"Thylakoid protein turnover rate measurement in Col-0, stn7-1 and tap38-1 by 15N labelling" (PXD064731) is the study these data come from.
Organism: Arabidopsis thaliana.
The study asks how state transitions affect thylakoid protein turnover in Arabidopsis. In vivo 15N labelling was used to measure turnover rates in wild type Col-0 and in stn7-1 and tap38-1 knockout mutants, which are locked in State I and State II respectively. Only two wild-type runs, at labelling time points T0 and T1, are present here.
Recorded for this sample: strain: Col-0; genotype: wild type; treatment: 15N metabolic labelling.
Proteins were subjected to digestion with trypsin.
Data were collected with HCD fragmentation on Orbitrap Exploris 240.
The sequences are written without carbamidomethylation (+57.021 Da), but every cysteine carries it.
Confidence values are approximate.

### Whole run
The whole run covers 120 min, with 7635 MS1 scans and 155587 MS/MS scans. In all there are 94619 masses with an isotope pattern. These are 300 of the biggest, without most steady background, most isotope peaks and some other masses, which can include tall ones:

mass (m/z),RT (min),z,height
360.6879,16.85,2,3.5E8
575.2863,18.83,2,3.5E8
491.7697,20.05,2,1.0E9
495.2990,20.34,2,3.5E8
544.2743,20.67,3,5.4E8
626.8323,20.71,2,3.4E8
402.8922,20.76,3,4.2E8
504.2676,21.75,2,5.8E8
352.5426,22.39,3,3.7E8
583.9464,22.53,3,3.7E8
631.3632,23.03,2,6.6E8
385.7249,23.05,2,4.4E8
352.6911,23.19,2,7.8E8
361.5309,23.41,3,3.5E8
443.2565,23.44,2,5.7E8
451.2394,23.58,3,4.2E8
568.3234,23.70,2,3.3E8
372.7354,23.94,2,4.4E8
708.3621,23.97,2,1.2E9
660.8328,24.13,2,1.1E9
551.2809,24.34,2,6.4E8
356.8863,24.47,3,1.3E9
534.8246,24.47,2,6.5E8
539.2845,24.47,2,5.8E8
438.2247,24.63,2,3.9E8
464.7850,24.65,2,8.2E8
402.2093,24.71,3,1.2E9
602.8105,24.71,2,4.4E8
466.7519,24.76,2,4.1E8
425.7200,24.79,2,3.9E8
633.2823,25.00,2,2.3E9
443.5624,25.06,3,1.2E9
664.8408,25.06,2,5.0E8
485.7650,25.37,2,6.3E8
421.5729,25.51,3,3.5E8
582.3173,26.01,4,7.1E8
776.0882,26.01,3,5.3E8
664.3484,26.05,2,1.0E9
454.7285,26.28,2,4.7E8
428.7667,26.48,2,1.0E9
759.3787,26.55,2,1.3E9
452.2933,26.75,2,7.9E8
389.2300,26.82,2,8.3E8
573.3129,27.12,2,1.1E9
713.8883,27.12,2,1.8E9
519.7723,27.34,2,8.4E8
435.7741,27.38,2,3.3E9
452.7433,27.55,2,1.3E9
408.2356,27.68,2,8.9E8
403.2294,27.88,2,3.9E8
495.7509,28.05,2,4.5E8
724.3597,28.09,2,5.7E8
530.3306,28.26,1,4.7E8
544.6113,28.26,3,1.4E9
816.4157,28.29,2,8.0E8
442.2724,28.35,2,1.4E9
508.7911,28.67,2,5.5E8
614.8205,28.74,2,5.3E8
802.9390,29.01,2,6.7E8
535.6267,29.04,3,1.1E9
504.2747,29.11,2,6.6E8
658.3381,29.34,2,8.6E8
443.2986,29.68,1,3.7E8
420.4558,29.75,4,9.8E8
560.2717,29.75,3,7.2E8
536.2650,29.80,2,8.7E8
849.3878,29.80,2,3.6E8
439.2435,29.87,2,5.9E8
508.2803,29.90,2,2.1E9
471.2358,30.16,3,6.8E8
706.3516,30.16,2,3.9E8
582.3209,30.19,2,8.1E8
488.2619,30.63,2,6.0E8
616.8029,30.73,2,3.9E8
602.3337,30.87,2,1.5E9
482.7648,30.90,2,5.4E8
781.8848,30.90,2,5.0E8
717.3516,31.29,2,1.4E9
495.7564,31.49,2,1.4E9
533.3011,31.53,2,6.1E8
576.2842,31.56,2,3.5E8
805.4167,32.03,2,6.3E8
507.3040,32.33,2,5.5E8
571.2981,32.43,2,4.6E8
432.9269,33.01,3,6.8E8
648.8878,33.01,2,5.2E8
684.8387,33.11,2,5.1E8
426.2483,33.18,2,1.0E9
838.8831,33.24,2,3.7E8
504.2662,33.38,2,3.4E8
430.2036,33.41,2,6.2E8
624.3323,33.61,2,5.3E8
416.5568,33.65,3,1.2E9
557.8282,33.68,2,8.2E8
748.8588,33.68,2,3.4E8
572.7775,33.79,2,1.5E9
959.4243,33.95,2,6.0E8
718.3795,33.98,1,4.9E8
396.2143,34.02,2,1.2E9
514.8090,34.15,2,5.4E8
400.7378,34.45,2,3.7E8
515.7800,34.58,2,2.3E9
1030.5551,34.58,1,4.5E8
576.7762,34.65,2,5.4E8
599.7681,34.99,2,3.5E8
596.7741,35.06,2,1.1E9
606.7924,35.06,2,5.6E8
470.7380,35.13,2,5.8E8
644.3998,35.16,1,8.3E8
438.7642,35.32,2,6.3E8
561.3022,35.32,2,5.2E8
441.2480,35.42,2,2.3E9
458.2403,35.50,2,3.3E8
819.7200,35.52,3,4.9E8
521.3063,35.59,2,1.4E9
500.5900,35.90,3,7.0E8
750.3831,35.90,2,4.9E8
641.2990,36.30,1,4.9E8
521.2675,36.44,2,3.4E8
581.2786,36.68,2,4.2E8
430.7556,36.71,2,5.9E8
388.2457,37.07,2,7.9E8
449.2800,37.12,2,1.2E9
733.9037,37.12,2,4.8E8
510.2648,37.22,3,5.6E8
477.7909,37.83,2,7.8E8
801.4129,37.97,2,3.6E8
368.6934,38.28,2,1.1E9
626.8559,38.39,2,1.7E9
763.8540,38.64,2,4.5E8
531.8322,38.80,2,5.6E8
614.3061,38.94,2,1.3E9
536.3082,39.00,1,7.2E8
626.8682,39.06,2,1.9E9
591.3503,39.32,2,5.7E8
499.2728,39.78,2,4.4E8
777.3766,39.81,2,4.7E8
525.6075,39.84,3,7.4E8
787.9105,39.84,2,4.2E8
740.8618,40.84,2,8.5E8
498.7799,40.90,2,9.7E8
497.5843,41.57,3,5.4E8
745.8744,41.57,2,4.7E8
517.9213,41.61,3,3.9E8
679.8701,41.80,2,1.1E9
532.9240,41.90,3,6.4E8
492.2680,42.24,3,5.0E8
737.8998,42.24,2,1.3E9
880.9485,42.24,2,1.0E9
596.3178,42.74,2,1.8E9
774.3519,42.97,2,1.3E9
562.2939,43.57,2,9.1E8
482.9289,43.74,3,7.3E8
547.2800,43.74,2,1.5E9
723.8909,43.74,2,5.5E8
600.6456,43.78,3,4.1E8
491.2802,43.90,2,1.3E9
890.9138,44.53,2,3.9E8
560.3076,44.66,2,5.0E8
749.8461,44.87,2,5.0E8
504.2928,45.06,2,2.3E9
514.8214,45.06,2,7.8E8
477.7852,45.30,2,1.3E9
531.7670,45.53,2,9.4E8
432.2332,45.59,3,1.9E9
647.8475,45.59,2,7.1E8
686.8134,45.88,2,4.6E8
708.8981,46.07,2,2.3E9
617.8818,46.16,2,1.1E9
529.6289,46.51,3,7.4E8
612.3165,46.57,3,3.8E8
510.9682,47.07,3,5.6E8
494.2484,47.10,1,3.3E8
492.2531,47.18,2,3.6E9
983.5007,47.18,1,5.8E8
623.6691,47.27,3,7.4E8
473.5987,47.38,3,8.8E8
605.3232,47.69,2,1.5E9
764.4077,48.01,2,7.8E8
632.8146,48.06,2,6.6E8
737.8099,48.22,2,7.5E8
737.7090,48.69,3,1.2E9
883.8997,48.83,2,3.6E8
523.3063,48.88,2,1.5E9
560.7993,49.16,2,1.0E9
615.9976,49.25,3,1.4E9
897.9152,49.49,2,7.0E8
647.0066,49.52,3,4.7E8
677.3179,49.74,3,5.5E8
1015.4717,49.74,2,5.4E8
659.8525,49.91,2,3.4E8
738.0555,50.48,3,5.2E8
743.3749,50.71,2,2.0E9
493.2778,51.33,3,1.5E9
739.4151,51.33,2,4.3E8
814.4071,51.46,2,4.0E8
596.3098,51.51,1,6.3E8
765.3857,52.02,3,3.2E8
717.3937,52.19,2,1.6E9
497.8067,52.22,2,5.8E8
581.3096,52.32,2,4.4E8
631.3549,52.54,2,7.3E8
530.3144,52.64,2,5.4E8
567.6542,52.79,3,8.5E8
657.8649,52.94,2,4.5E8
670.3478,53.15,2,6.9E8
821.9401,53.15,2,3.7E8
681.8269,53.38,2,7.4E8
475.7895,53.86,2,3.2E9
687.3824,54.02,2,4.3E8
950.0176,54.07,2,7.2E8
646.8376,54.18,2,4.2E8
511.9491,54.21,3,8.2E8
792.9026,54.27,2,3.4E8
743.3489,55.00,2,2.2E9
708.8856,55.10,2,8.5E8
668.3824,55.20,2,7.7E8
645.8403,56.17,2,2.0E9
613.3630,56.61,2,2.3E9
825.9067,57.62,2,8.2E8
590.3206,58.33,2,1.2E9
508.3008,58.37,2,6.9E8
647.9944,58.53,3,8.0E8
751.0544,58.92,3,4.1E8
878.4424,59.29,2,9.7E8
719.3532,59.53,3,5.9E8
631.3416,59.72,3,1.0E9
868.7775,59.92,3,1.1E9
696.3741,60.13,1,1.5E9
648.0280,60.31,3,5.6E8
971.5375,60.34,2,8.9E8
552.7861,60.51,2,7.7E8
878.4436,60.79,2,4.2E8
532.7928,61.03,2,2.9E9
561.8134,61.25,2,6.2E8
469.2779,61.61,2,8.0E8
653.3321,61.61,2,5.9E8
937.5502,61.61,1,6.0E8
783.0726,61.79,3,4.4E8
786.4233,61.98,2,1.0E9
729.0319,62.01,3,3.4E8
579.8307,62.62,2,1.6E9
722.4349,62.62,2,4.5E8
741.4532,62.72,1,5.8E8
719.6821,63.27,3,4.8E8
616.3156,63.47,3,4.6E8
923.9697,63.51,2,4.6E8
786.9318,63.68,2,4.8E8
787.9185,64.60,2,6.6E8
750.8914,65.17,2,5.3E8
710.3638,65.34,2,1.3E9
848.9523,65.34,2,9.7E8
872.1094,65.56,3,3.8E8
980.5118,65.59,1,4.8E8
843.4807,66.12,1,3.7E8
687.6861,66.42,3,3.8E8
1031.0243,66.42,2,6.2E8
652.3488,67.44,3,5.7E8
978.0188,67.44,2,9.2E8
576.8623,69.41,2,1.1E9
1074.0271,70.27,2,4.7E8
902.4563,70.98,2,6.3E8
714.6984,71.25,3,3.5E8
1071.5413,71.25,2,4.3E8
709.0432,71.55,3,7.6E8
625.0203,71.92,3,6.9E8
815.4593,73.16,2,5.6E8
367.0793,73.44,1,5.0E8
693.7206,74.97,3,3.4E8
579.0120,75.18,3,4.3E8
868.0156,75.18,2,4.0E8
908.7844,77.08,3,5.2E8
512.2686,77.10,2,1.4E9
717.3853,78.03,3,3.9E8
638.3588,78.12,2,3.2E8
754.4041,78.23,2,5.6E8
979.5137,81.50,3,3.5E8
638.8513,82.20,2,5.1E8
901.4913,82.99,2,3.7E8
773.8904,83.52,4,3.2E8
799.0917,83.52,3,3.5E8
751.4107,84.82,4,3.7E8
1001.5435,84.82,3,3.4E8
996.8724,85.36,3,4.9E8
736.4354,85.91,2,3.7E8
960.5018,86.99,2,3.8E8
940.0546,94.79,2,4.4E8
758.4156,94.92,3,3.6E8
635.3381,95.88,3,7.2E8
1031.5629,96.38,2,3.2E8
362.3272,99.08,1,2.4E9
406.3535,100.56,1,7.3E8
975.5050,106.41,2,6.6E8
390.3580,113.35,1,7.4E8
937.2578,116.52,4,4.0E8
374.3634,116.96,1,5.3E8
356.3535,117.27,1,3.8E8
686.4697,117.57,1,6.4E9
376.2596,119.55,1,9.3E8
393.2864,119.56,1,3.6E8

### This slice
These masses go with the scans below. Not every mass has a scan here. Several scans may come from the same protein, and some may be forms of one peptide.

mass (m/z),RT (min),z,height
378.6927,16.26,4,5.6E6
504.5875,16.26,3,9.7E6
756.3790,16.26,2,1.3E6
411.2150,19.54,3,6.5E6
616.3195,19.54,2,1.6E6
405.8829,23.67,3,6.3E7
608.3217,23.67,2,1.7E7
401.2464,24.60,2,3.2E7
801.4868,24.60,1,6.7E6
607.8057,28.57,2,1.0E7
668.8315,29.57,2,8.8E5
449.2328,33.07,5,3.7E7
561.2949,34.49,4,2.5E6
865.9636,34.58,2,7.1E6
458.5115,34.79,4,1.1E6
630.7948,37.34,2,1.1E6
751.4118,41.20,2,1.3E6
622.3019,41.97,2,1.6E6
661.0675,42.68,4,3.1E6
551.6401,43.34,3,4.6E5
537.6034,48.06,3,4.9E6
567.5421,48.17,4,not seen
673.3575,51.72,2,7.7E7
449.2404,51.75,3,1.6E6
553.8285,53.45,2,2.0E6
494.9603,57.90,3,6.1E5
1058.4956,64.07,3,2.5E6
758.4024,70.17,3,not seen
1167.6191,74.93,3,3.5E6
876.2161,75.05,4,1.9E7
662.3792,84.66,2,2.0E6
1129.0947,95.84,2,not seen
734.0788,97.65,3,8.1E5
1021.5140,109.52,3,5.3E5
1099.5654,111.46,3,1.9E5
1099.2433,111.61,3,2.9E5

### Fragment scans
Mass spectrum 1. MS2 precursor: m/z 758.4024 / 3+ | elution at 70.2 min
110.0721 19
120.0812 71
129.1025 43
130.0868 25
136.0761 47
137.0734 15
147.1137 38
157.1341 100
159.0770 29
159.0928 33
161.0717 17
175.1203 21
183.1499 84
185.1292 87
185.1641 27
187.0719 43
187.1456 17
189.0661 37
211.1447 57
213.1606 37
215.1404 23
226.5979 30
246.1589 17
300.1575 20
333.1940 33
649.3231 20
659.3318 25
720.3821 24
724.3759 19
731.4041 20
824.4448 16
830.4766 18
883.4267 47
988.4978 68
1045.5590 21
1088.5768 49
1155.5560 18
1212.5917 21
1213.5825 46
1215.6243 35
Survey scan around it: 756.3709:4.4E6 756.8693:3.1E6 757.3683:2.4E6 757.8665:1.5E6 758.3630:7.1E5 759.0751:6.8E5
Peak labels:
- y1, 147.1137
- y2, 333.1940
- y14 2+, 883.4267
- y16 2+, 988.4978
- y16 3+, 659.3318
- b2, 185.1292
- y1-H2O, 129.1025
- y1-NH3, 130.0868
- a2, 157.1341
- imm(F), 120.0812
- imm(W), 159.0928
Plausible peptides: {"AILPILQAEEDERFVSEWK": "very likely, 90%"}
Protein: NADH dehydrogenase [ubiquinone] 1 alpha subcomplex subunit 13-B (At2g33220, O49313)

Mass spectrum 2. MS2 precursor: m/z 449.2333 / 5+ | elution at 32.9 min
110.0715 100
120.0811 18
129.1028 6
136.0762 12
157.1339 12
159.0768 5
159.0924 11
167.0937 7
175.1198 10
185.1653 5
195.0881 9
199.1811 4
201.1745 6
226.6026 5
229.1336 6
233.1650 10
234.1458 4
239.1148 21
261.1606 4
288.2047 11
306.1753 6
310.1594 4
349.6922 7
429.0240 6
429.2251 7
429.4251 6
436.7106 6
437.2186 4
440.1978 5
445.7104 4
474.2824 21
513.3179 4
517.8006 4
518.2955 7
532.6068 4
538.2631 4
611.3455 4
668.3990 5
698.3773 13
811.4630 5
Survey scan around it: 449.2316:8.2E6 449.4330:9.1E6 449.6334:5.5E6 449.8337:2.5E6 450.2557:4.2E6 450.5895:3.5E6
Peak labels:
- y1, 175.1198
- y2, 288.2047
- y3, 474.2824
- y4, 611.3455
- y4 2+, 306.1753
- y5, 698.3773
- y5 2+, 349.6922
- y6, 811.4630
- y13 3+, 532.6068
- y18 5+, 429.0240
- b2, 239.1148
- b9 2+, 445.7104
- y3-NH3 2+, 229.1336
- y8-H2O 2+, 517.8006
- y8-NH3 2+, 518.2955
- b9-H2O 2+, 436.7106
- imm(H), 110.0715
- imm(Y), 136.0762
- imm(W), 159.0924
- y18 5+ M+1, 429.2251
- y18 5+ M+2, 429.4251
Plausible peptides: {"THAISHDAGYHQLISHWLR": "near certain, 99%"}
Protein: Lipoxygenase 2, chloroplastic (LOX2, P38418)

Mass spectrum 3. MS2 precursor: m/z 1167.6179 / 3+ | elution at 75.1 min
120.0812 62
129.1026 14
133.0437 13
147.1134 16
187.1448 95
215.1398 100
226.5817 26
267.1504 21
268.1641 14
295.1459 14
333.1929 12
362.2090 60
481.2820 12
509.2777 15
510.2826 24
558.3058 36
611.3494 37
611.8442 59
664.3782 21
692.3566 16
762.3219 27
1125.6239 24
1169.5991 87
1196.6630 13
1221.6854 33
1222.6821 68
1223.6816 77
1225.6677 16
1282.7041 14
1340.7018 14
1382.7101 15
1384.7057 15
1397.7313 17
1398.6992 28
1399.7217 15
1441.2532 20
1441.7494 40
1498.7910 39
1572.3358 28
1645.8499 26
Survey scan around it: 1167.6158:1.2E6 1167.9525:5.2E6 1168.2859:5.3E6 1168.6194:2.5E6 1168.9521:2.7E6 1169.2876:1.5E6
Peak labels:
- y1, 147.1134
- y2, 333.1929
- y4, 558.3058
- y10, 1221.6854
- b2, 215.1398
- b3, 362.2090
- b4, 509.2777
- y1-H2O, 129.1026
- b25-NH3 2+, 1399.7217
- a2, 187.1448
- a4, 481.2820
- internal-PVA, 268.1641
- internal-PPNINK, 664.3782
- imm(F), 120.0812
- imm(C(cam)), 133.0437
Plausible peptides: {"TLFFLSDDSTLRPVAIELTCPPNINKPQWK": "toss-up, 60%"}
Protein: Lipoxygenase 2, chloroplastic (LOX2, P38418), if the peptide is right

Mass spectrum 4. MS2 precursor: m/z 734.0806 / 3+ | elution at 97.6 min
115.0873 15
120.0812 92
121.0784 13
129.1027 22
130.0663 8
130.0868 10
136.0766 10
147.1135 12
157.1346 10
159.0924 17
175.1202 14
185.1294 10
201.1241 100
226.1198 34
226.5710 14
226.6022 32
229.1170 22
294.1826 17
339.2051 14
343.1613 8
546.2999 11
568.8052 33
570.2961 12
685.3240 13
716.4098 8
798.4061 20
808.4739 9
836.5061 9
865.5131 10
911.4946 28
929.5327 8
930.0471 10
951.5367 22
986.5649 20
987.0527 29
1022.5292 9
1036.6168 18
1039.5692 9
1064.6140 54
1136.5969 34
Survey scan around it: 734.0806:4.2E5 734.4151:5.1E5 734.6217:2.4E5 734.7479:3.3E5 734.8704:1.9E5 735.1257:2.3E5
Peak labels:
- y1, 147.1135
- y2, 294.1826
- y4, 570.2961
- y5, 685.3240
- y6, 798.4061
- y7, 911.4946
- y9, 1136.5969
- y9 2+, 568.8052
- y13 2+, 808.4739
- y15 2+, 929.5327
- y16 2+, 986.5649
- b2, 229.1170
- b3, 343.1613
- b8, 951.5367
- b9, 1064.6140
- y1-H2O, 129.1027
- y1-NH3, 130.0868
- y8-NH3, 1022.5292
- a2, 201.1241
- a9, 1036.6168
- internal-PQ, 226.1198
- internal-LPQ, 339.2051
- imm(F), 120.0812
Plausible peptides: {"DLNEIRPILPQLLDEFFK": "near certain, 99%"}
Protein: Importin beta-like SAD2 (SAD2, F4IRR2)

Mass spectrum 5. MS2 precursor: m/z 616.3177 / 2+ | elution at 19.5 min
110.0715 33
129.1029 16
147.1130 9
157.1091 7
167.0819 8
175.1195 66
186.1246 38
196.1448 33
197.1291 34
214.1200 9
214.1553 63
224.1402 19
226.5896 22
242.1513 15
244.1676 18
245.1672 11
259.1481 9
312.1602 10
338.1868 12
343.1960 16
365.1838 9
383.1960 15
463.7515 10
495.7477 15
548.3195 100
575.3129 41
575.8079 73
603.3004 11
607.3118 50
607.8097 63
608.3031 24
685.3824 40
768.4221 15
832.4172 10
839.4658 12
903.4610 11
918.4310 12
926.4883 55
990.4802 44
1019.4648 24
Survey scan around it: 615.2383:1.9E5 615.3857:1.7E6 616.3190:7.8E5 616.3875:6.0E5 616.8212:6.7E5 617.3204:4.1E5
Peak labels:
- y1, 175.1195
- y2, 338.1868
- y4, 548.3195
- y5, 685.3824
- y5 2+, 343.1960
- y6, 832.4172
- y7, 903.4610
- y8, 990.4802
- y8 2+, 495.7477
- b2, 242.1513
- y1-H2O, 157.1091
- y6-CH4SO, 768.4221
- y8-CH4SO, 926.4883
- y8-CH4SO 2+, 463.7515
- b2-H2O, 224.1402
- b3-NH3, 312.1602
- b4-NH3, 383.1960
- a2, 214.1553
- precursor-H2O 2+, 607.3118
- precursor-NH3 2+, 607.8097
- imm(H), 110.0715
Plausible peptides: {"QLSAM(+15.99)HPIYR": "near certain, 99%"}
Protein: Lipoxygenase 2, chloroplastic (LOX2, P38418)

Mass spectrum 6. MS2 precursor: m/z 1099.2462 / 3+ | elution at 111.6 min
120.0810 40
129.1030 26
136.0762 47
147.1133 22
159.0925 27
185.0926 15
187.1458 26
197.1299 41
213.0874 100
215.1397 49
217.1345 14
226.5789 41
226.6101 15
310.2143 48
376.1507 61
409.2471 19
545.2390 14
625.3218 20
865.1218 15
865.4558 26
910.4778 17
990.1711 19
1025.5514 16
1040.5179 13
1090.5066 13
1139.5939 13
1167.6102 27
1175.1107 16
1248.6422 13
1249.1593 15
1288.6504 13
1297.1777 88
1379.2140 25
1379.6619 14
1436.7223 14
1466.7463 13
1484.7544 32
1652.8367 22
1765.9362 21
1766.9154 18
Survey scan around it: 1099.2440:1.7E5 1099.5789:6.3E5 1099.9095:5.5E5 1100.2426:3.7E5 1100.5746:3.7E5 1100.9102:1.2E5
Peak labels:
- y1, 147.1133
- y3, 409.2471
- y5, 625.3218
- y7, 910.4778
- y9, 1167.6102
- y12, 1466.7463
- y13, 1652.8367
- y14, 1765.9362
- y19 2+, 1139.5939
- y20 2+, 1175.1107
- y21 2+, 1248.6422
- y22 2+, 1297.1777
- y25 2+, 1484.7544
- y25 3+, 990.1711
- b2, 215.1397
- y1-H2O, 129.1030
- y22-NH3 2+, 1288.6504
- b2-H2O, 197.1299
- b3-H2O, 310.2143
- a2, 187.1458
- internal-PD-CO, 185.0926
- internal-PD, 213.0874
- internal-PDY, 376.1507
- internal-PFAND, 545.2390
- imm(F), 120.0810
- imm(Y), 136.0762
- imm(W), 159.0925
Plausible peptides: {"LTIPDYPFANDGLILWDAIKEWVTDYVK": "near certain, 99%"}
Protein: Lipoxygenase 2, chloroplastic (LOX2, P38418)

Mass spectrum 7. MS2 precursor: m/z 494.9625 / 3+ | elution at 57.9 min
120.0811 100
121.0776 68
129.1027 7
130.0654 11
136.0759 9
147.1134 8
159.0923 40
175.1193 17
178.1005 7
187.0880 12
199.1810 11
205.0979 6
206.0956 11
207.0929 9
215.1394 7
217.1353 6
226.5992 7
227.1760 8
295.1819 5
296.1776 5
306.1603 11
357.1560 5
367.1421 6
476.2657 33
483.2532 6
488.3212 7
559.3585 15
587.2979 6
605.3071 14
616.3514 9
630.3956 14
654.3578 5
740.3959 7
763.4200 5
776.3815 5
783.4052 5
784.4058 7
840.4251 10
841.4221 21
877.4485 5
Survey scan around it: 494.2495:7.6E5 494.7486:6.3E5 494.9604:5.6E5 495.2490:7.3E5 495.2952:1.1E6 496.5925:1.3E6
Peak labels:
- y1, 175.1193
- y4, 488.3212
- y5, 559.3585
- y6, 630.3956
- b9, 740.3959
Plausible peptides: {"VPAGVSGTALAASLLR": "very likely, 90%"}
Protein: Nuclear-pore anchor (NUA, A4GSN8)

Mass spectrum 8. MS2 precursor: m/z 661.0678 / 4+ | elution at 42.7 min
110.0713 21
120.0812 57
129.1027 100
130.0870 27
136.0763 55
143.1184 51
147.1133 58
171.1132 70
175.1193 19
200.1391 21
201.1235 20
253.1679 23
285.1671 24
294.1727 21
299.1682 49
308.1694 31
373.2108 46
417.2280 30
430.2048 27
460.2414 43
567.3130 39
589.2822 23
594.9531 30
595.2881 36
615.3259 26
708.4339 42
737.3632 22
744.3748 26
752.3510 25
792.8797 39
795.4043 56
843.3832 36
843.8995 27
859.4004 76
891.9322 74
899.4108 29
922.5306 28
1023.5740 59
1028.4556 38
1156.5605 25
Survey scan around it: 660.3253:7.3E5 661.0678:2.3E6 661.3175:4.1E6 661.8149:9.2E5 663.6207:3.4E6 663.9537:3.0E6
Peak labels:
- y1, 147.1133
- y3, 373.2108
- y4, 460.2414
- y5, 589.2822
- y6, 752.3510
- y7, 899.4108
- y8, 1028.4556
- y9, 1156.5605
- y13 2+, 792.8797
- y15 2+, 891.9322
- y15 3+, 594.9531
- b3, 417.2280
- b5, 615.3259
- b5 2+, 308.1694
- b6, 744.3748
- b7, 859.4004
- b7 2+, 430.2048
- y1-H2O, 129.1027
- y1-NH3, 130.0870
- b2-NH3, 253.1679
- b5-H2O 2+, 299.1682
- b7-CH4SO, 795.4043
- imm(F), 120.0812
- imm(Y), 136.0763
- y15 3+ M+1, 595.2881
Plausible peptides: {"IRM(+15.99)PTEDPTDEALKEFYESPEK": "near certain, 99%"}
Protein: Lipoxygenase 2, chloroplastic (LOX2, P38418)

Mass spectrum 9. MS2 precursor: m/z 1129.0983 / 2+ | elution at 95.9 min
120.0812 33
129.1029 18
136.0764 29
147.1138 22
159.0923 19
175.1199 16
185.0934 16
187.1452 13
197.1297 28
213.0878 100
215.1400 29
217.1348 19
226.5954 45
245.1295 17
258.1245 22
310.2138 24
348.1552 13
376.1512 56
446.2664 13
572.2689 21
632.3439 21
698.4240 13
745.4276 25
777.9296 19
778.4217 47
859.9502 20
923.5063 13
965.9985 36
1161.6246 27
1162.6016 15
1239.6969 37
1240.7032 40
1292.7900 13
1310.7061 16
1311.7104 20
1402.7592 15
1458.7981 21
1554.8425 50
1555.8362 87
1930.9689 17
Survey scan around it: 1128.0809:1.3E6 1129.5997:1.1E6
Peak labels:
- y1, 147.1138
- y4, 446.2664
- y5, 632.3439
- y6, 745.4276
- y11, 1239.6969
- y12, 1310.7061
- y14, 1554.8425
- y14 2+, 777.9296
- b2, 215.1400
- y1-H2O, 129.1029
- b2-H2O, 197.1297
- b3-H2O, 310.2138
- a2, 187.1452
- internal-PDY, 376.1512
- imm(F), 120.0812
- imm(Y), 136.0764
- imm(W), 159.0923
- y11 M+1, 1240.7032
- y12 M+1, 1311.7104
- y14 M+1, 1555.8362
Plausible peptides: {"LTIPDYPFAND(-18.01)GLILWDAIK": "long shot, 35%"}
Protein: Lipoxygenase 2, chloroplastic (LOX2, P38418), if the peptide is right

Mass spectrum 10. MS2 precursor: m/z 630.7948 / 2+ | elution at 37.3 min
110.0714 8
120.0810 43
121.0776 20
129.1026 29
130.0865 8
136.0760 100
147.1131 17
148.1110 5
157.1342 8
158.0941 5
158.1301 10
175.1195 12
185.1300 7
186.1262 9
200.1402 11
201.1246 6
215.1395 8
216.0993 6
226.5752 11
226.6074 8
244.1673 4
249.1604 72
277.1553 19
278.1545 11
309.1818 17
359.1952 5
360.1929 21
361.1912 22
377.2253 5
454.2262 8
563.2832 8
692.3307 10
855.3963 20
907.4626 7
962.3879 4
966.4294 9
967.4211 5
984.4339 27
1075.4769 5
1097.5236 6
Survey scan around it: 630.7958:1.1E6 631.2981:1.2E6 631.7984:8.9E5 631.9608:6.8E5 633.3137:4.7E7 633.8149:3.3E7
Peak labels:
- y1, 147.1131
- y2, 278.1545
- y3, 377.2253
- y5, 563.2832
- y6, 692.3307
- y7, 855.3963
- y8, 984.4339
- y9, 1097.5236
- b2, 277.1553
- y1-H2O, 129.1026
- y1-NH3, 130.0865
- y3-NH3, 360.1929
- y8-H2O, 966.4294
- a2, 249.1604
- imm(Y), 136.0760
Plausible peptides: {"YLEYEADVMK": "near certain, 99%"}
Protein: NADH dehydrogenase [ubiquinone] 1 alpha subcomplex subunit 13-B (At2g33220, O49313) (or a close relative)

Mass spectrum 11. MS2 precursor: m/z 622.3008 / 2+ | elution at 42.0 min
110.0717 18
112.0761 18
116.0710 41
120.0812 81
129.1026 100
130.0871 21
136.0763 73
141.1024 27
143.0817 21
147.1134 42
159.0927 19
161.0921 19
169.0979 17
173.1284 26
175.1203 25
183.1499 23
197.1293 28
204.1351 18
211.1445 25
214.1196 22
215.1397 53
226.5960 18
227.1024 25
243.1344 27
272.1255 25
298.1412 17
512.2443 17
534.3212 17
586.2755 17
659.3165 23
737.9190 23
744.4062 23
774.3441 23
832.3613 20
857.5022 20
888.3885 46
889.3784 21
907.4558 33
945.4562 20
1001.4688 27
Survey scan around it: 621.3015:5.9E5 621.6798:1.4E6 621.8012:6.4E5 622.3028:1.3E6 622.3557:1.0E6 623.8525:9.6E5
Peak labels:
- y1, 175.1203
- y4, 512.2443
- y5, 659.3165
- y6, 774.3441
- y7, 888.3885
- y8, 1001.4688
- b2, 243.1344
- a2, 215.1397
- imm(F), 120.0812
- imm(Y), 136.0763
Plausible peptides: {"ELINDFYSSR": "near certain, 99%"}
Protein: COP9 signalosome complex subunit 1 (CSN1, P45432)

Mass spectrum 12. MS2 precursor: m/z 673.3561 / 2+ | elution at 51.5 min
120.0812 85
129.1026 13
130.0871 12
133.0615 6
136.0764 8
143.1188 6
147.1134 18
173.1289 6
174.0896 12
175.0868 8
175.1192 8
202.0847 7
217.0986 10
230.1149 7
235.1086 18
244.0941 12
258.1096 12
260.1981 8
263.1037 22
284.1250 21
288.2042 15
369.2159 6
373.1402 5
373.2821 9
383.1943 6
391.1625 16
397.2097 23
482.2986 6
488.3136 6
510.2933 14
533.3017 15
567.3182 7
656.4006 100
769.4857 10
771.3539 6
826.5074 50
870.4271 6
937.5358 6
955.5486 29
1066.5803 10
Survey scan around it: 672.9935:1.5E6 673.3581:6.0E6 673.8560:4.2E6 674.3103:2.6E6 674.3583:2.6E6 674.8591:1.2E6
Peak labels:
- y1, 147.1134
- y2, 260.1981
- y3, 373.2821
- y4, 488.3136
- y6, 656.4006
- y7, 769.4857
- y8, 826.5074
- y9, 955.5486
- b2, 263.1037
- b3, 391.1625
- y1-H2O, 129.1026
- y1-NH3, 130.0871
- y9-H2O, 937.5358
- y10-NH3, 1066.5803
- y10-H2O 2+, 533.3017
- a2, 235.1086
- internal-QE-CO, 230.1149
- internal-DQ, 244.0941
- internal-QE, 258.1096
- internal-PAD, 284.1250
- internal-EGLP, 397.2097
- internal-PADLI, 510.2933
- imm(F), 120.0812
Plausible peptides: {"FDQEGLPADLIK": "near certain, 99%"}
Protein: Lipoxygenase 2, chloroplastic (LOX2, P38418)

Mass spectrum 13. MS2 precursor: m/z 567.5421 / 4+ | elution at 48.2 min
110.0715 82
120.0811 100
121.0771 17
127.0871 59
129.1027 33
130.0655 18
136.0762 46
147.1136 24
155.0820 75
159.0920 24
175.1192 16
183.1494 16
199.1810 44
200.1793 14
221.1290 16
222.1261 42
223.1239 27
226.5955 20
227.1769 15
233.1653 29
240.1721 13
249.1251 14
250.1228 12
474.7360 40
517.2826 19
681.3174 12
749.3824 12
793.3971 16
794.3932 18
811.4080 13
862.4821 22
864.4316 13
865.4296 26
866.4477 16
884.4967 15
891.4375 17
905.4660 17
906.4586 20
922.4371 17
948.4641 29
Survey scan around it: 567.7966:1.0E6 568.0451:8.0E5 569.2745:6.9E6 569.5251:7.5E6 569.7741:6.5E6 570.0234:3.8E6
Peak labels:
- y1, 175.1192
- y6, 749.3824
- y7, 862.4821
- b2, 227.1769
- a2, 199.1810
- imm(H), 110.0715
- imm(F), 120.0811
Plausible peptides: {"LLFIANHCGGNHALQFDALR": "toss-up, 60%"}
Protein: COP9 signalosome complex subunit 1 (CSN1, P45432), if the peptide is right

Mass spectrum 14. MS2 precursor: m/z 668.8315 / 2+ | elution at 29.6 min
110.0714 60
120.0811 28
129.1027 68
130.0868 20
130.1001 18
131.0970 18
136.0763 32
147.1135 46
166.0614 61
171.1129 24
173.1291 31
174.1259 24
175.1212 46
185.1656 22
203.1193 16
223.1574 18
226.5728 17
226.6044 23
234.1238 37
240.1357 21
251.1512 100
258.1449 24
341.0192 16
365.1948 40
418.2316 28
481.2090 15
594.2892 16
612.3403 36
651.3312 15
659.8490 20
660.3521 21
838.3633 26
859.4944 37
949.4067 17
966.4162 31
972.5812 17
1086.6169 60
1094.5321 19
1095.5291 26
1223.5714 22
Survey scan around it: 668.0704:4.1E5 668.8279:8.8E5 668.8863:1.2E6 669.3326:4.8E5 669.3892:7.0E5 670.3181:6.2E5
Peak labels:
- y1, 147.1135
- y4, 481.2090
- y5, 594.2892
- y7, 838.3633
- y8, 966.4162
- y11, 1223.5714
- b2, 171.1129
- b3, 258.1449
- y1-H2O, 129.1027
- y1-NH3, 130.0868
- y8-NH3, 949.4067
- b3-H2O, 240.1357
Plausible peptides: {"IGSLQEDLSSCK": "near certain, 99%"}
Protein: Nuclear-pore anchor (NUA, A4GSN8)
Another precursor seems to contribute: IHNIGATLVGVDK, charge 2, m/z 668.88; its peaks: b2 251.1512, b3 365.1948, y4 418.2316, y9 859.4944, y11 1086.6169

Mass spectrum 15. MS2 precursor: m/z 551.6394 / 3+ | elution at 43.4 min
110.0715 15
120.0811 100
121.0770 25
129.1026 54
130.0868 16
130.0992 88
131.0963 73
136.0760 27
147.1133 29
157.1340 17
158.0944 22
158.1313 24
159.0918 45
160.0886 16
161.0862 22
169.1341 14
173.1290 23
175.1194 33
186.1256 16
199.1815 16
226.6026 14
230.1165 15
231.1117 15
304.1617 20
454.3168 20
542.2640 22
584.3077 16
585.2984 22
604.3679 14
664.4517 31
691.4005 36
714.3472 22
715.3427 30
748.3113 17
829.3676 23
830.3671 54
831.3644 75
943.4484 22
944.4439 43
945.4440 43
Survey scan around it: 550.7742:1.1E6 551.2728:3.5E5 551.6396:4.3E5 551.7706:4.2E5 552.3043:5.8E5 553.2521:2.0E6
Peak labels:
- y1, 175.1194
- y2, 304.1617
- y6, 748.3113
- b4, 454.3168
- b6, 664.4517
- y1-NH3, 158.0944
Plausible peptides: {"RAILPILQAEEDER": "very likely, 90%"}
Protein: NADH dehydrogenase [ubiquinone] 1 alpha subcomplex subunit 13-B (At2g33220, O49313)

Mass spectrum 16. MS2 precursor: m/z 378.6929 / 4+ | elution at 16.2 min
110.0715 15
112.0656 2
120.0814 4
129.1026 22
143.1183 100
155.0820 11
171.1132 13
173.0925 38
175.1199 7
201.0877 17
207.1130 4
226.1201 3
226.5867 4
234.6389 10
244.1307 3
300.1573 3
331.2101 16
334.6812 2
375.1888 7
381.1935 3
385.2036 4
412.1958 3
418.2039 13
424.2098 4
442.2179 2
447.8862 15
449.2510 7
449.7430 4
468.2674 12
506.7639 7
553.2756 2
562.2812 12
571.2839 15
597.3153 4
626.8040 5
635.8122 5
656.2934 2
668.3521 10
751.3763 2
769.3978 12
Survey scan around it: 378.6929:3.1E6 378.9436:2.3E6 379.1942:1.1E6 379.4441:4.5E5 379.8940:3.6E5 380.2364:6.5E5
Peak labels:
- y1, 175.1199
- y3, 331.2101
- y4, 468.2674
- y4 2+, 234.6389
- y5, 597.3153
- y6, 668.3521
- y6 2+, 334.6812
- y7, 769.3978
- y7 2+, 385.2036
- y8 2+, 449.2510
- y9 2+, 506.7639
- y10 2+, 571.2839
- y10 3+, 381.1935
- y11 2+, 635.8122
- y11 3+, 424.2098
- y12 3+, 447.8862
- b2, 171.1132
- y10-H2O 2+, 562.2812
- y11-H2O 2+, 626.8040
- a2, 143.1183
- internal-TA-H2O, 155.0820
- internal-TA, 173.0925
- internal-AE, 201.0877
- internal-DK, 244.1307
- imm(H), 110.0715
Plausible peptides: {"GLAEEDKTAEHGVR": "near certain, 99%"}
Protein: Lipoxygenase 2, chloroplastic (LOX2, P38418)

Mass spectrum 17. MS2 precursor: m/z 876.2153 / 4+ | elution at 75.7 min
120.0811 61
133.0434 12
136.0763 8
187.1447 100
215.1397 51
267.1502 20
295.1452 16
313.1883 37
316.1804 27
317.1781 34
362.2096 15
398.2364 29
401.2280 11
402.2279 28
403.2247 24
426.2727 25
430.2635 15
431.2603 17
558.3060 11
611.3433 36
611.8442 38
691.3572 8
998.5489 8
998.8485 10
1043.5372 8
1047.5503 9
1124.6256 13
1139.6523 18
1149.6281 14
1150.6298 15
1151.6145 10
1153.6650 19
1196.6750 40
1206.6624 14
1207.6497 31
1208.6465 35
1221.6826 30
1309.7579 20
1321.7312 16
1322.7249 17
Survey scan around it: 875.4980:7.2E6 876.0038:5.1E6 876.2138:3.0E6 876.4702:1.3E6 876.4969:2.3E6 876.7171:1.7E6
Peak labels:
- y4, 558.3060
- y9, 1124.6256
- y10, 1221.6826
- y10 2+, 611.3433
- y11 2+, 691.3572
- b2, 215.1397
- b3, 362.2096
- a2, 187.1447
- imm(F), 120.0811
- imm(C(cam)), 133.0434
- y10 2+ M+1, 611.8442
Plausible peptides: {"TLFFLSDDSTLRPVAIELTCPPNINKPQWK selected as M+1": "toss-up, 40%"}
Protein: Lipoxygenase 2, chloroplastic (LOX2, P38418), if the peptide is right

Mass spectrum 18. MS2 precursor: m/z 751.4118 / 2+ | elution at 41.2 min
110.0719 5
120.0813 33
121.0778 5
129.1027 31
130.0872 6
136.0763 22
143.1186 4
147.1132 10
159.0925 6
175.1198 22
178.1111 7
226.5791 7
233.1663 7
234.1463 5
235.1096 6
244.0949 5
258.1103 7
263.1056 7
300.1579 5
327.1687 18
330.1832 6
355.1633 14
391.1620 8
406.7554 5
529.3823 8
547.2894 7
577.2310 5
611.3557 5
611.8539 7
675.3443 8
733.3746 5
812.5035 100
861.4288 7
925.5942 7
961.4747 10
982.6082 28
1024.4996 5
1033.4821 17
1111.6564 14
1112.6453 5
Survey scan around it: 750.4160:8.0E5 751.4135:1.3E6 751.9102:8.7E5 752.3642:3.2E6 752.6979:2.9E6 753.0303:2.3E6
Against scan 12, this peptide measures about 156.11 Da heavier. Shared peaks include scan 12's b2 and b3. Shifted by that mass: scan 12's y3 to 529.3823 (y4 here), y6 to 812.5035 (y7 here), y7 to 925.5942 (y8 here), y8 to 982.6082 (y9 here), y9 to 1111.6564 (y10 here).
Peak labels:
- y1, 175.1198
- y4, 529.3823
- y7, 812.5035
- y7 2+, 406.7554
- y8, 925.5942
- y9, 982.6082
- y10, 1111.6564
- b2, 263.1056
- b3, 391.1620
- b5, 577.2310
- y11-H2O 2+, 611.3557
- y11-NH3 2+, 611.8539
- a2, 235.1096
- internal-DQ, 244.0949
- internal-QE, 258.1103
- internal-EGL, 300.1579
- imm(F), 120.0813
Plausible peptides: {"FDQEGLPADLIKR": "near certain, 99%"}
Protein: Lipoxygenase 2, chloroplastic (LOX2, P38418)

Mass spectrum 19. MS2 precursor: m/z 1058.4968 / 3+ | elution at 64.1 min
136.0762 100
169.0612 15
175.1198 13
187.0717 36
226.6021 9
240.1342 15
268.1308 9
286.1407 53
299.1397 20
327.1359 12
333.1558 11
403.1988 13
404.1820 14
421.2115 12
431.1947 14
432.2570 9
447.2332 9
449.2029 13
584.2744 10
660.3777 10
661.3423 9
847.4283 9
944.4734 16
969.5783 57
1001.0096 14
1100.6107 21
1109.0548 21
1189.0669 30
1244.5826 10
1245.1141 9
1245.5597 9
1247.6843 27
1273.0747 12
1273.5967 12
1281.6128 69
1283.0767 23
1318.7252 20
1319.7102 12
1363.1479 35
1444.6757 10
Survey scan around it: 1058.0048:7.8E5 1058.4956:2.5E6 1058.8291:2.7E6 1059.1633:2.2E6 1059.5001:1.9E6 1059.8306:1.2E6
Peak labels:
- y1, 175.1198
- y4, 432.2570
- y6, 660.3777
- y9, 969.5783
- y10, 1100.6107
- y11, 1247.6843
- y12, 1318.7252
- y17 2+, 944.4734
- y18 2+, 1001.0096
- y20 2+, 1109.0548
- y21 2+, 1189.0669
- y23 2+, 1281.6128
- y24 2+, 1363.1479
- y25 2+, 1444.6757
- b2, 187.0717
- b3, 286.1407
- b4, 449.2029
- y22-NH3 2+, 1244.5826
- y23-NH3 2+, 1273.0747
- b2-H2O, 169.0612
- b3-H2O, 268.1308
- b4-H2O, 431.1947
- a4, 421.2115
- internal-YY-CO, 299.1397
- internal-YY, 327.1359
- imm(Y), 136.0762
Plausible peptides: {"EGVYYGQCSEICGTNHAFMPIVVEAVSR": "near certain, 99%"}
Protein: Cytochrome c oxidase subunit 2 (COX2, P93285)

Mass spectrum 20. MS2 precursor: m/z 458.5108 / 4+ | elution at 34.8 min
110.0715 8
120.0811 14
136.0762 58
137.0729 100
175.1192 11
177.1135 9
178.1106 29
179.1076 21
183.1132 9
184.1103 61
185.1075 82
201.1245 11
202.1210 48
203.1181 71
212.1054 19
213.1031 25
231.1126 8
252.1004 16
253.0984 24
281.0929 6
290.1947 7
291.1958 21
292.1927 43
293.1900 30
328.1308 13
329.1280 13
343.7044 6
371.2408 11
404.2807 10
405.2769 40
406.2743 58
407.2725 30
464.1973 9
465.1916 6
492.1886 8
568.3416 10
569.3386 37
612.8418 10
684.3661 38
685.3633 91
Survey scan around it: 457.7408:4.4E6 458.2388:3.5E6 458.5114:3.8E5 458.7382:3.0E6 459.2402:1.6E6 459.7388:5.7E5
Peak labels:
- y1, 175.1192
- y3, 371.2408
- y11 2+, 612.8418
- imm(H), 110.0715
Plausible peptides: {"ALHSVVSGLRDPDLPVR": "toss-up, 60%"}
Protein: Importin beta-like SAD2 (SAD2, F4IRR2), if the peptide is right

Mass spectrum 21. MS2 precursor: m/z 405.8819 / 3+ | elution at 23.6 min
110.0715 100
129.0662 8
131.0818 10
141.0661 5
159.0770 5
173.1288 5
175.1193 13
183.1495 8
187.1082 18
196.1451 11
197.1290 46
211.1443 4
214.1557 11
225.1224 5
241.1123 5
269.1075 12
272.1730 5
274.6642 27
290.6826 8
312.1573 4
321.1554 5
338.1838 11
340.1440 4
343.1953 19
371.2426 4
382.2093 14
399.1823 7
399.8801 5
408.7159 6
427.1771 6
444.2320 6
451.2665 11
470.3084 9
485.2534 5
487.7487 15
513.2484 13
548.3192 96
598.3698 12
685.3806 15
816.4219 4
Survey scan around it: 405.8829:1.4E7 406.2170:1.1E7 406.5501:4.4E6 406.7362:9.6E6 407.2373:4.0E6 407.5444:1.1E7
Compared with scan 5, the neutral mass is about 16.00 Da lighter. The peaks in common include scan 5's y1, y2, y4, y5 and y5 2+. Shifted by that mass, divided by the ion's charge: scan 5's y6 to 816.4219, y8 2+ to 487.7487.
Peak labels:
- y1, 175.1193
- y2, 338.1838
- y3, 451.2665
- y4, 548.3192
- y4 2+, 274.6642
- y5, 685.3806
- y5 2+, 343.1953
- y6, 816.4219
- y6 2+, 408.7159
- y7 2+, 444.2320
- y8 2+, 487.7487
- y2-NH3, 321.1554
- b2-NH3, 225.1224
- b3-NH3, 312.1573
- b4-H2O, 382.2093
- b5-H2O, 513.2484
- a2, 214.1557
- precursor-H2O 3+, 399.8801
- internal-SA-CO, 131.0818
- internal-SA-H2O, 141.0661
- internal-SA, 159.0770
- internal-PI-CO, 183.1495
- internal-PI, 211.1443
- internal-MH-CO, 241.1123
- internal-MH, 269.1075
- internal-AMH, 340.1440
- internal-SAMH, 427.1771
- imm(H), 110.0715
Plausible peptides: {"QLSAMHPIYR": "near certain, 99%"}
Protein: Lipoxygenase 2, chloroplastic (LOX2, P38418)

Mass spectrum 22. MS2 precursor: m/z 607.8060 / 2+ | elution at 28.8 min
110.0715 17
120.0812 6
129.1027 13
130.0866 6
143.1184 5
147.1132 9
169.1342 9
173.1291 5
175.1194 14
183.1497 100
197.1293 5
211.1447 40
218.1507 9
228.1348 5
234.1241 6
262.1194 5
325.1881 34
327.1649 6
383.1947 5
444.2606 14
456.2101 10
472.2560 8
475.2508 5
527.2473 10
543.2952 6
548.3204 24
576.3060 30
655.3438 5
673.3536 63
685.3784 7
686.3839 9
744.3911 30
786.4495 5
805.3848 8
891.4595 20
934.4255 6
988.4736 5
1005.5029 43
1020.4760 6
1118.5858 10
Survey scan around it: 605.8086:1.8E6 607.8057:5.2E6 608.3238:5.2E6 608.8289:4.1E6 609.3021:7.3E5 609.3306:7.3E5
Against scan 5, the neutral mass is about 17.02 Da lighter. Recurring here: that scan's y1, y4 and y5.
Peak labels:
- y1, 175.1194
- y4, 548.3204
- y5, 685.3784
- b4, 383.1947
- a2, 197.1293
- imm(H), 110.0715
Plausible peptides: {"(-17.03)-QLSAM(+15.99)HPIYR": "very likely, 90%"}
Protein: Lipoxygenase 2, chloroplastic (LOX2, P38418)

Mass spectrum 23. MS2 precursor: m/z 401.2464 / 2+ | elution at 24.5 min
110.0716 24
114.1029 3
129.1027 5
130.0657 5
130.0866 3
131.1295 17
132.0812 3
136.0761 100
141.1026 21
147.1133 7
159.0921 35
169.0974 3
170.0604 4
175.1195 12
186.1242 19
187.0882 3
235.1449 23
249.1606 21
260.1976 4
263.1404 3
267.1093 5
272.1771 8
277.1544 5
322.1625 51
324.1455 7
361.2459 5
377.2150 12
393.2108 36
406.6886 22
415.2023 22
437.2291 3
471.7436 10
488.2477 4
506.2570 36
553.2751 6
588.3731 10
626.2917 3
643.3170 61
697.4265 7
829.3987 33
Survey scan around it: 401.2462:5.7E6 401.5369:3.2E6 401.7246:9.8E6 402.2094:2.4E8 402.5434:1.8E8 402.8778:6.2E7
Peak labels:
- y1, 147.1133
- y2, 260.1976
- y3, 361.2459
- y5, 588.3731
- y1-H2O, 129.1027
- y1-NH3, 130.0866
- a2, 186.1242
Plausible peptides: {"NVNITLK": "very likely, 90%"}
Protein: Lipoxygenase 2, chloroplastic (LOX2, P38418)
Another precursor seems to contribute: VYLWHETTR, charge 3, m/z 402.21; its peaks: y1 175.1195, b2 263.1404, y3 377.2150, y4 506.2570, y5 643.3170, y6 829.3987

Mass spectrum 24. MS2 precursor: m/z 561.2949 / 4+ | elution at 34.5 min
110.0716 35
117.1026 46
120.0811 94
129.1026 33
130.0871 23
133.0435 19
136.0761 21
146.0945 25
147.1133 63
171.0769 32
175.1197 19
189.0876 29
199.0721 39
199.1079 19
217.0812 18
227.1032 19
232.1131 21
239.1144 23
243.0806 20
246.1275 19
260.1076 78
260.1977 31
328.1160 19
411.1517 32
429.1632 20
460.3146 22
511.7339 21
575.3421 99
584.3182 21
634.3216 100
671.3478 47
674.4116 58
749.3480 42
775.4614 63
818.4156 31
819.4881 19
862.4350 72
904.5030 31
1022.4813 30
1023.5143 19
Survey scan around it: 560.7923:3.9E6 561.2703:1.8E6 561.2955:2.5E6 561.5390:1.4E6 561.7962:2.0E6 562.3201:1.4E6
Peak labels:
- y1, 175.1197
- b2, 239.1144
- imm(H), 110.0716
- imm(Y), 136.0761
Plausible peptides: {"THAISHDAGYHQLISHWLR": "toss-up, 60%"}
Protein: Lipoxygenase 2, chloroplastic (LOX2, P38418), if the peptide is right

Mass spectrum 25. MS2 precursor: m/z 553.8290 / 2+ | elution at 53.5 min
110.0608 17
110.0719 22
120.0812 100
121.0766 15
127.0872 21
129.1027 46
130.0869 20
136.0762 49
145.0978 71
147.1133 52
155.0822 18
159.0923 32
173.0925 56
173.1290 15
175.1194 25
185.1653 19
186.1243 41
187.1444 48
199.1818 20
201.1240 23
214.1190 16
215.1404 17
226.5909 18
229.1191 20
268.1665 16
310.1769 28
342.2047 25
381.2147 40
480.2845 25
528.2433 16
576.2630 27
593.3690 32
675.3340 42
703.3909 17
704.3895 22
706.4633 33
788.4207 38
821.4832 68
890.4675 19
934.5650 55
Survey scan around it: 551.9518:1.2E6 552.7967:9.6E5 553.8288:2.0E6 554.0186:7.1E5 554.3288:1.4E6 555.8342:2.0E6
Peak labels:
- y1, 147.1133
- y2, 310.1769
- y3, 381.2147
- y4, 480.2845
- y5, 593.3690
- y7, 821.4832
- y8, 934.5650
- b2, 173.0925
- y1-H2O, 129.1027
- y1-NH3, 130.0869
- b2-H2O, 155.0822
- b3-H2O, 268.1665
- a2, 145.0978
- internal-TL-CO, 187.1444
- internal-LD-CO, 201.1240
- internal-TL, 215.1404
- internal-LD, 229.1191
- internal-LDL, 342.2047
- imm(Y), 136.0762
Plausible peptides: {"ATLDLLVAYK": "near certain, 99%"}
Protein: Importin beta-like SAD2 (SAD2, F4IRR2)

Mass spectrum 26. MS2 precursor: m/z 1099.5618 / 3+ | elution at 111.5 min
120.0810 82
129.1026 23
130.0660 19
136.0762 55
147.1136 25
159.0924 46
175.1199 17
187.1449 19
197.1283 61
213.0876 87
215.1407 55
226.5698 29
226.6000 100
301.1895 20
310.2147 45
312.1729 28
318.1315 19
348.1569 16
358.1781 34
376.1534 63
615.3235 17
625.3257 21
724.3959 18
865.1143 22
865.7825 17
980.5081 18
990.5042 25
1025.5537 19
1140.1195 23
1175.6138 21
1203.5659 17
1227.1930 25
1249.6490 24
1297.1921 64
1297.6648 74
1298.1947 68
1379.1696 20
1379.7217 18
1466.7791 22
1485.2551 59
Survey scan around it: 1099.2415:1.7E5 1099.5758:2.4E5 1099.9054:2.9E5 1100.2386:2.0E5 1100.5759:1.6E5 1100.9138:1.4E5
Peak labels:
- y1, 147.1136
- y5, 625.3257
- y6, 724.3959
- y12, 1466.7791
- y20 2+, 1175.6138
- y22 2+, 1297.6648
- y25 2+, 1485.2551
- y25 3+, 990.5042
- b2, 215.1407
- y1-H2O, 129.1026
- b2-H2O, 197.1283
- b3-H2O, 310.2147
- a2, 187.1449
- internal-PD, 213.0876
- internal-PDY, 376.1534
- imm(F), 120.0810
- imm(Y), 136.0762
- imm(W), 159.0924
Plausible peptides: {"LTIPDYPFAN(+0.98)DGLILWDAIKEWVTDYVK": "toss-up, 45%"}
Protein: Lipoxygenase 2, chloroplastic (LOX2, P38418), if the peptide is right

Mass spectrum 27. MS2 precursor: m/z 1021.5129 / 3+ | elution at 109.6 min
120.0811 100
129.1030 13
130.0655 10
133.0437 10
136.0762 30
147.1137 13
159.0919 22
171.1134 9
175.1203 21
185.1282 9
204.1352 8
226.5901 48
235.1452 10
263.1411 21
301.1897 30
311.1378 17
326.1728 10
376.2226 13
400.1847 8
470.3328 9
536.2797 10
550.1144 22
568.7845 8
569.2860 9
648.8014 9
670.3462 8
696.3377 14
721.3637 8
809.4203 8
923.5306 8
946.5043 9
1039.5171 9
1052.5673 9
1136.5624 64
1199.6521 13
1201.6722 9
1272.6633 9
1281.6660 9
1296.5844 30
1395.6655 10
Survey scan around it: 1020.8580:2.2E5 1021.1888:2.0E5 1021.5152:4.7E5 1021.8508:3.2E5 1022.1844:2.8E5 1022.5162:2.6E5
Peak labels:
- y1, 175.1203
- y6, 696.3377
- y7, 809.4203
- y9, 1039.5171
- y10, 1136.5624
- y10 2+, 568.7845
- y11, 1296.5844
- y11 2+, 648.8014
- y12, 1395.6655
- b2, 263.1411
- b3, 376.2226
- b7, 946.5043
- a2, 235.1452
- internal-PLD, 326.1728
- internal-PLDFTF, 721.3637
- imm(F), 120.0811
- imm(C(cam)), 133.0437
- imm(Y), 136.0762
- y10 2+ M+1, 569.2860
Plausible peptides: {"YVILFFYPLDFTFVCPTEITAFSDR selected as M+1": "very likely, 90%"}
Protein: 2-Cys peroxiredoxin BAS1, chloroplastic (BAS1, Q96291) (or a close relative)

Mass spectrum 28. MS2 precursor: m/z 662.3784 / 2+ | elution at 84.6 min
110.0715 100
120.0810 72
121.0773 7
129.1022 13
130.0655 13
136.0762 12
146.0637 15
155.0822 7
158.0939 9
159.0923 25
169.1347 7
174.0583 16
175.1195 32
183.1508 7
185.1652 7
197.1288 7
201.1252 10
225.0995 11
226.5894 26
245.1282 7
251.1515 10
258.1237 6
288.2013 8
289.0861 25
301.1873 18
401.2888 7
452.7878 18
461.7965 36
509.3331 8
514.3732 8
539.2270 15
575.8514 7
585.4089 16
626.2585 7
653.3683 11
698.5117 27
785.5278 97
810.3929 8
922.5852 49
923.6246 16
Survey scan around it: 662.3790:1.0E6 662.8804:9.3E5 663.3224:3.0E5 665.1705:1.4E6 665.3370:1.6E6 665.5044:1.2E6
Peak labels:
- y1, 175.1195
- y2, 288.2013
- y3, 401.2888
- y4, 514.3732
- y5, 585.4089
- y7, 785.5278
- y8, 922.5852
- y8 2+, 461.7965
- y10 2+, 575.8514
- b1, 174.0583
- b2, 289.0861
- b4, 539.2270
- b5, 626.2585
- b7, 810.3929
- y1-NH3, 158.0939
- y8-H2O 2+, 452.7878
- y9-H2O 2+, 509.3331
- a1, 146.0637
- precursor-H2O 2+, 653.3683
- internal-SL, 201.1252
- internal-HS, 225.0995
- internal-LH, 251.1515
- imm(H), 110.0715
Plausible peptides: {"(+42.01)-MDLHSLALILR": "near certain, 99%"}
Protein: Importin beta-like SAD2 (SAD2, F4IRR2)

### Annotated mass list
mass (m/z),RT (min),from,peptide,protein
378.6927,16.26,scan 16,GLAEEDKTAEHGVR,LOX2
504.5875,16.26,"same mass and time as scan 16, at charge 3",GLAEEDKTAEHGVR,LOX2
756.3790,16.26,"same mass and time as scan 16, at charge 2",GLAEEDKTAEHGVR,LOX2
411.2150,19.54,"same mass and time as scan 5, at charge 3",QLSAM(+15.99)HPIYR,LOX2
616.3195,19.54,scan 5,QLSAM(+15.99)HPIYR,LOX2
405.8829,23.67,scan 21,QLSAMHPIYR,LOX2
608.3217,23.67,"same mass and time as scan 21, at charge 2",QLSAMHPIYR,LOX2
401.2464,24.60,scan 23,NVNITLK,LOX2
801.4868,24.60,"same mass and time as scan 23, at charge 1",NVNITLK,LOX2
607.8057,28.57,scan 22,(-17.03)-QLSAM(+15.99)HPIYR,LOX2
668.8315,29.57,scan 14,IGSLQEDLSSCK,NUA
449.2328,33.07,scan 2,THAISHDAGYHQLISHWLR,LOX2
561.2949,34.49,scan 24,THAISHDAGYHQLISHWLR (uncertain),"LOX2, if the peptide is right"
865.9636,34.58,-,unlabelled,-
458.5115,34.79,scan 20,ALHSVVSGLRDPDLPVR (uncertain),"SAD2, if the peptide is right"
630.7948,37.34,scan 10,YLEYEADVMK,At2g33220 (or a close relative)
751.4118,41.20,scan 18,FDQEGLPADLIKR,LOX2
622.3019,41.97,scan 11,ELINDFYSSR,CSN1
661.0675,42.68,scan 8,IRM(+15.99)PTEDPTDEALKEFYESPEK,LOX2
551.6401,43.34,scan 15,RAILPILQAEEDER,At2g33220
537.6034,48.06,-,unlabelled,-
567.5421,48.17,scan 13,LLFIANHCGGNHALQFDALR (uncertain),"CSN1, if the peptide is right"
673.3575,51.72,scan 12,FDQEGLPADLIK,LOX2
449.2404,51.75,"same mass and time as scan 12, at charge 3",FDQEGLPADLIK,LOX2
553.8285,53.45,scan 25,ATLDLLVAYK,SAD2
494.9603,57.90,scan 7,VPAGVSGTALAASLLR,NUA
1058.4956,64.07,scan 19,EGVYYGQCSEICGTNHAFMPIVVEAVSR,COX2
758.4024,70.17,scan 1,AILPILQAEEDERFVSEWK,At2g33220
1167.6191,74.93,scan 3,TLFFLSDDSTLRPVAIELTCPPNINKPQWK (uncertain),"LOX2, if the peptide is right"
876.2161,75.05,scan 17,TLFFLSDDSTLRPVAIELTCPPNINKPQWK selected as M+1 (only a guess),"LOX2, if the peptide is right"
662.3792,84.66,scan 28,(+42.01)-MDLHSLALILR,SAD2
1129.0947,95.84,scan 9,LTIPDYPFAND(-18.01)GLILWDAIK (only a guess),"LOX2, if the peptide is right"
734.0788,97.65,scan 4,DLNEIRPILPQLLDEFFK,SAD2
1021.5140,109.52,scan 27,YVILFFYPLDFTFVCPTEITAFSDR selected as M+1,BAS1 (or a close relative)
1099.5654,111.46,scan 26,LTIPDYPFAN(+0.98)DGLILWDAIKEWVTDYVK (only a guess),"LOX2, if the peptide is right"
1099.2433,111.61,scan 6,LTIPDYPFANDGLILWDAIKEWVTDYVK,LOX2

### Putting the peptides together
- Scans 1, 10 and 15: 3 peptides of NADH dehydrogenase [ubiquinone] 1 alpha subcomplex subunit 13-B (At2g33220, O49313). These scans cover residues 83-102 and 104-113 of its 143 residues. 1 of the peptides could also come from a close relative.
- Scans 2, 5, 6, 8, 12, 16, 18, 21, 22 and 23: 8 peptides of Lipoxygenase 2, chloroplastic (LOX2, P38418). These scans cover residues 539-557, 572-581, 632-686, 769-790 and 858-864 of its 896 residues. Scans 3, 9, 17, 24 and 26 may belong here too.
- Scans 4, 25 and 28: 3 peptides of Importin beta-like SAD2 (SAD2, F4IRR2). These scans cover residues 1-11, 537-554 and 875-884 of its 1040 residues. Scan 20 may belong here too.
- Scans 7 and 14: 2 peptides of Nuclear-pore anchor (NUA, A4GSN8). These scans cover residues 254-265 and 393-408 of its 2093 residues.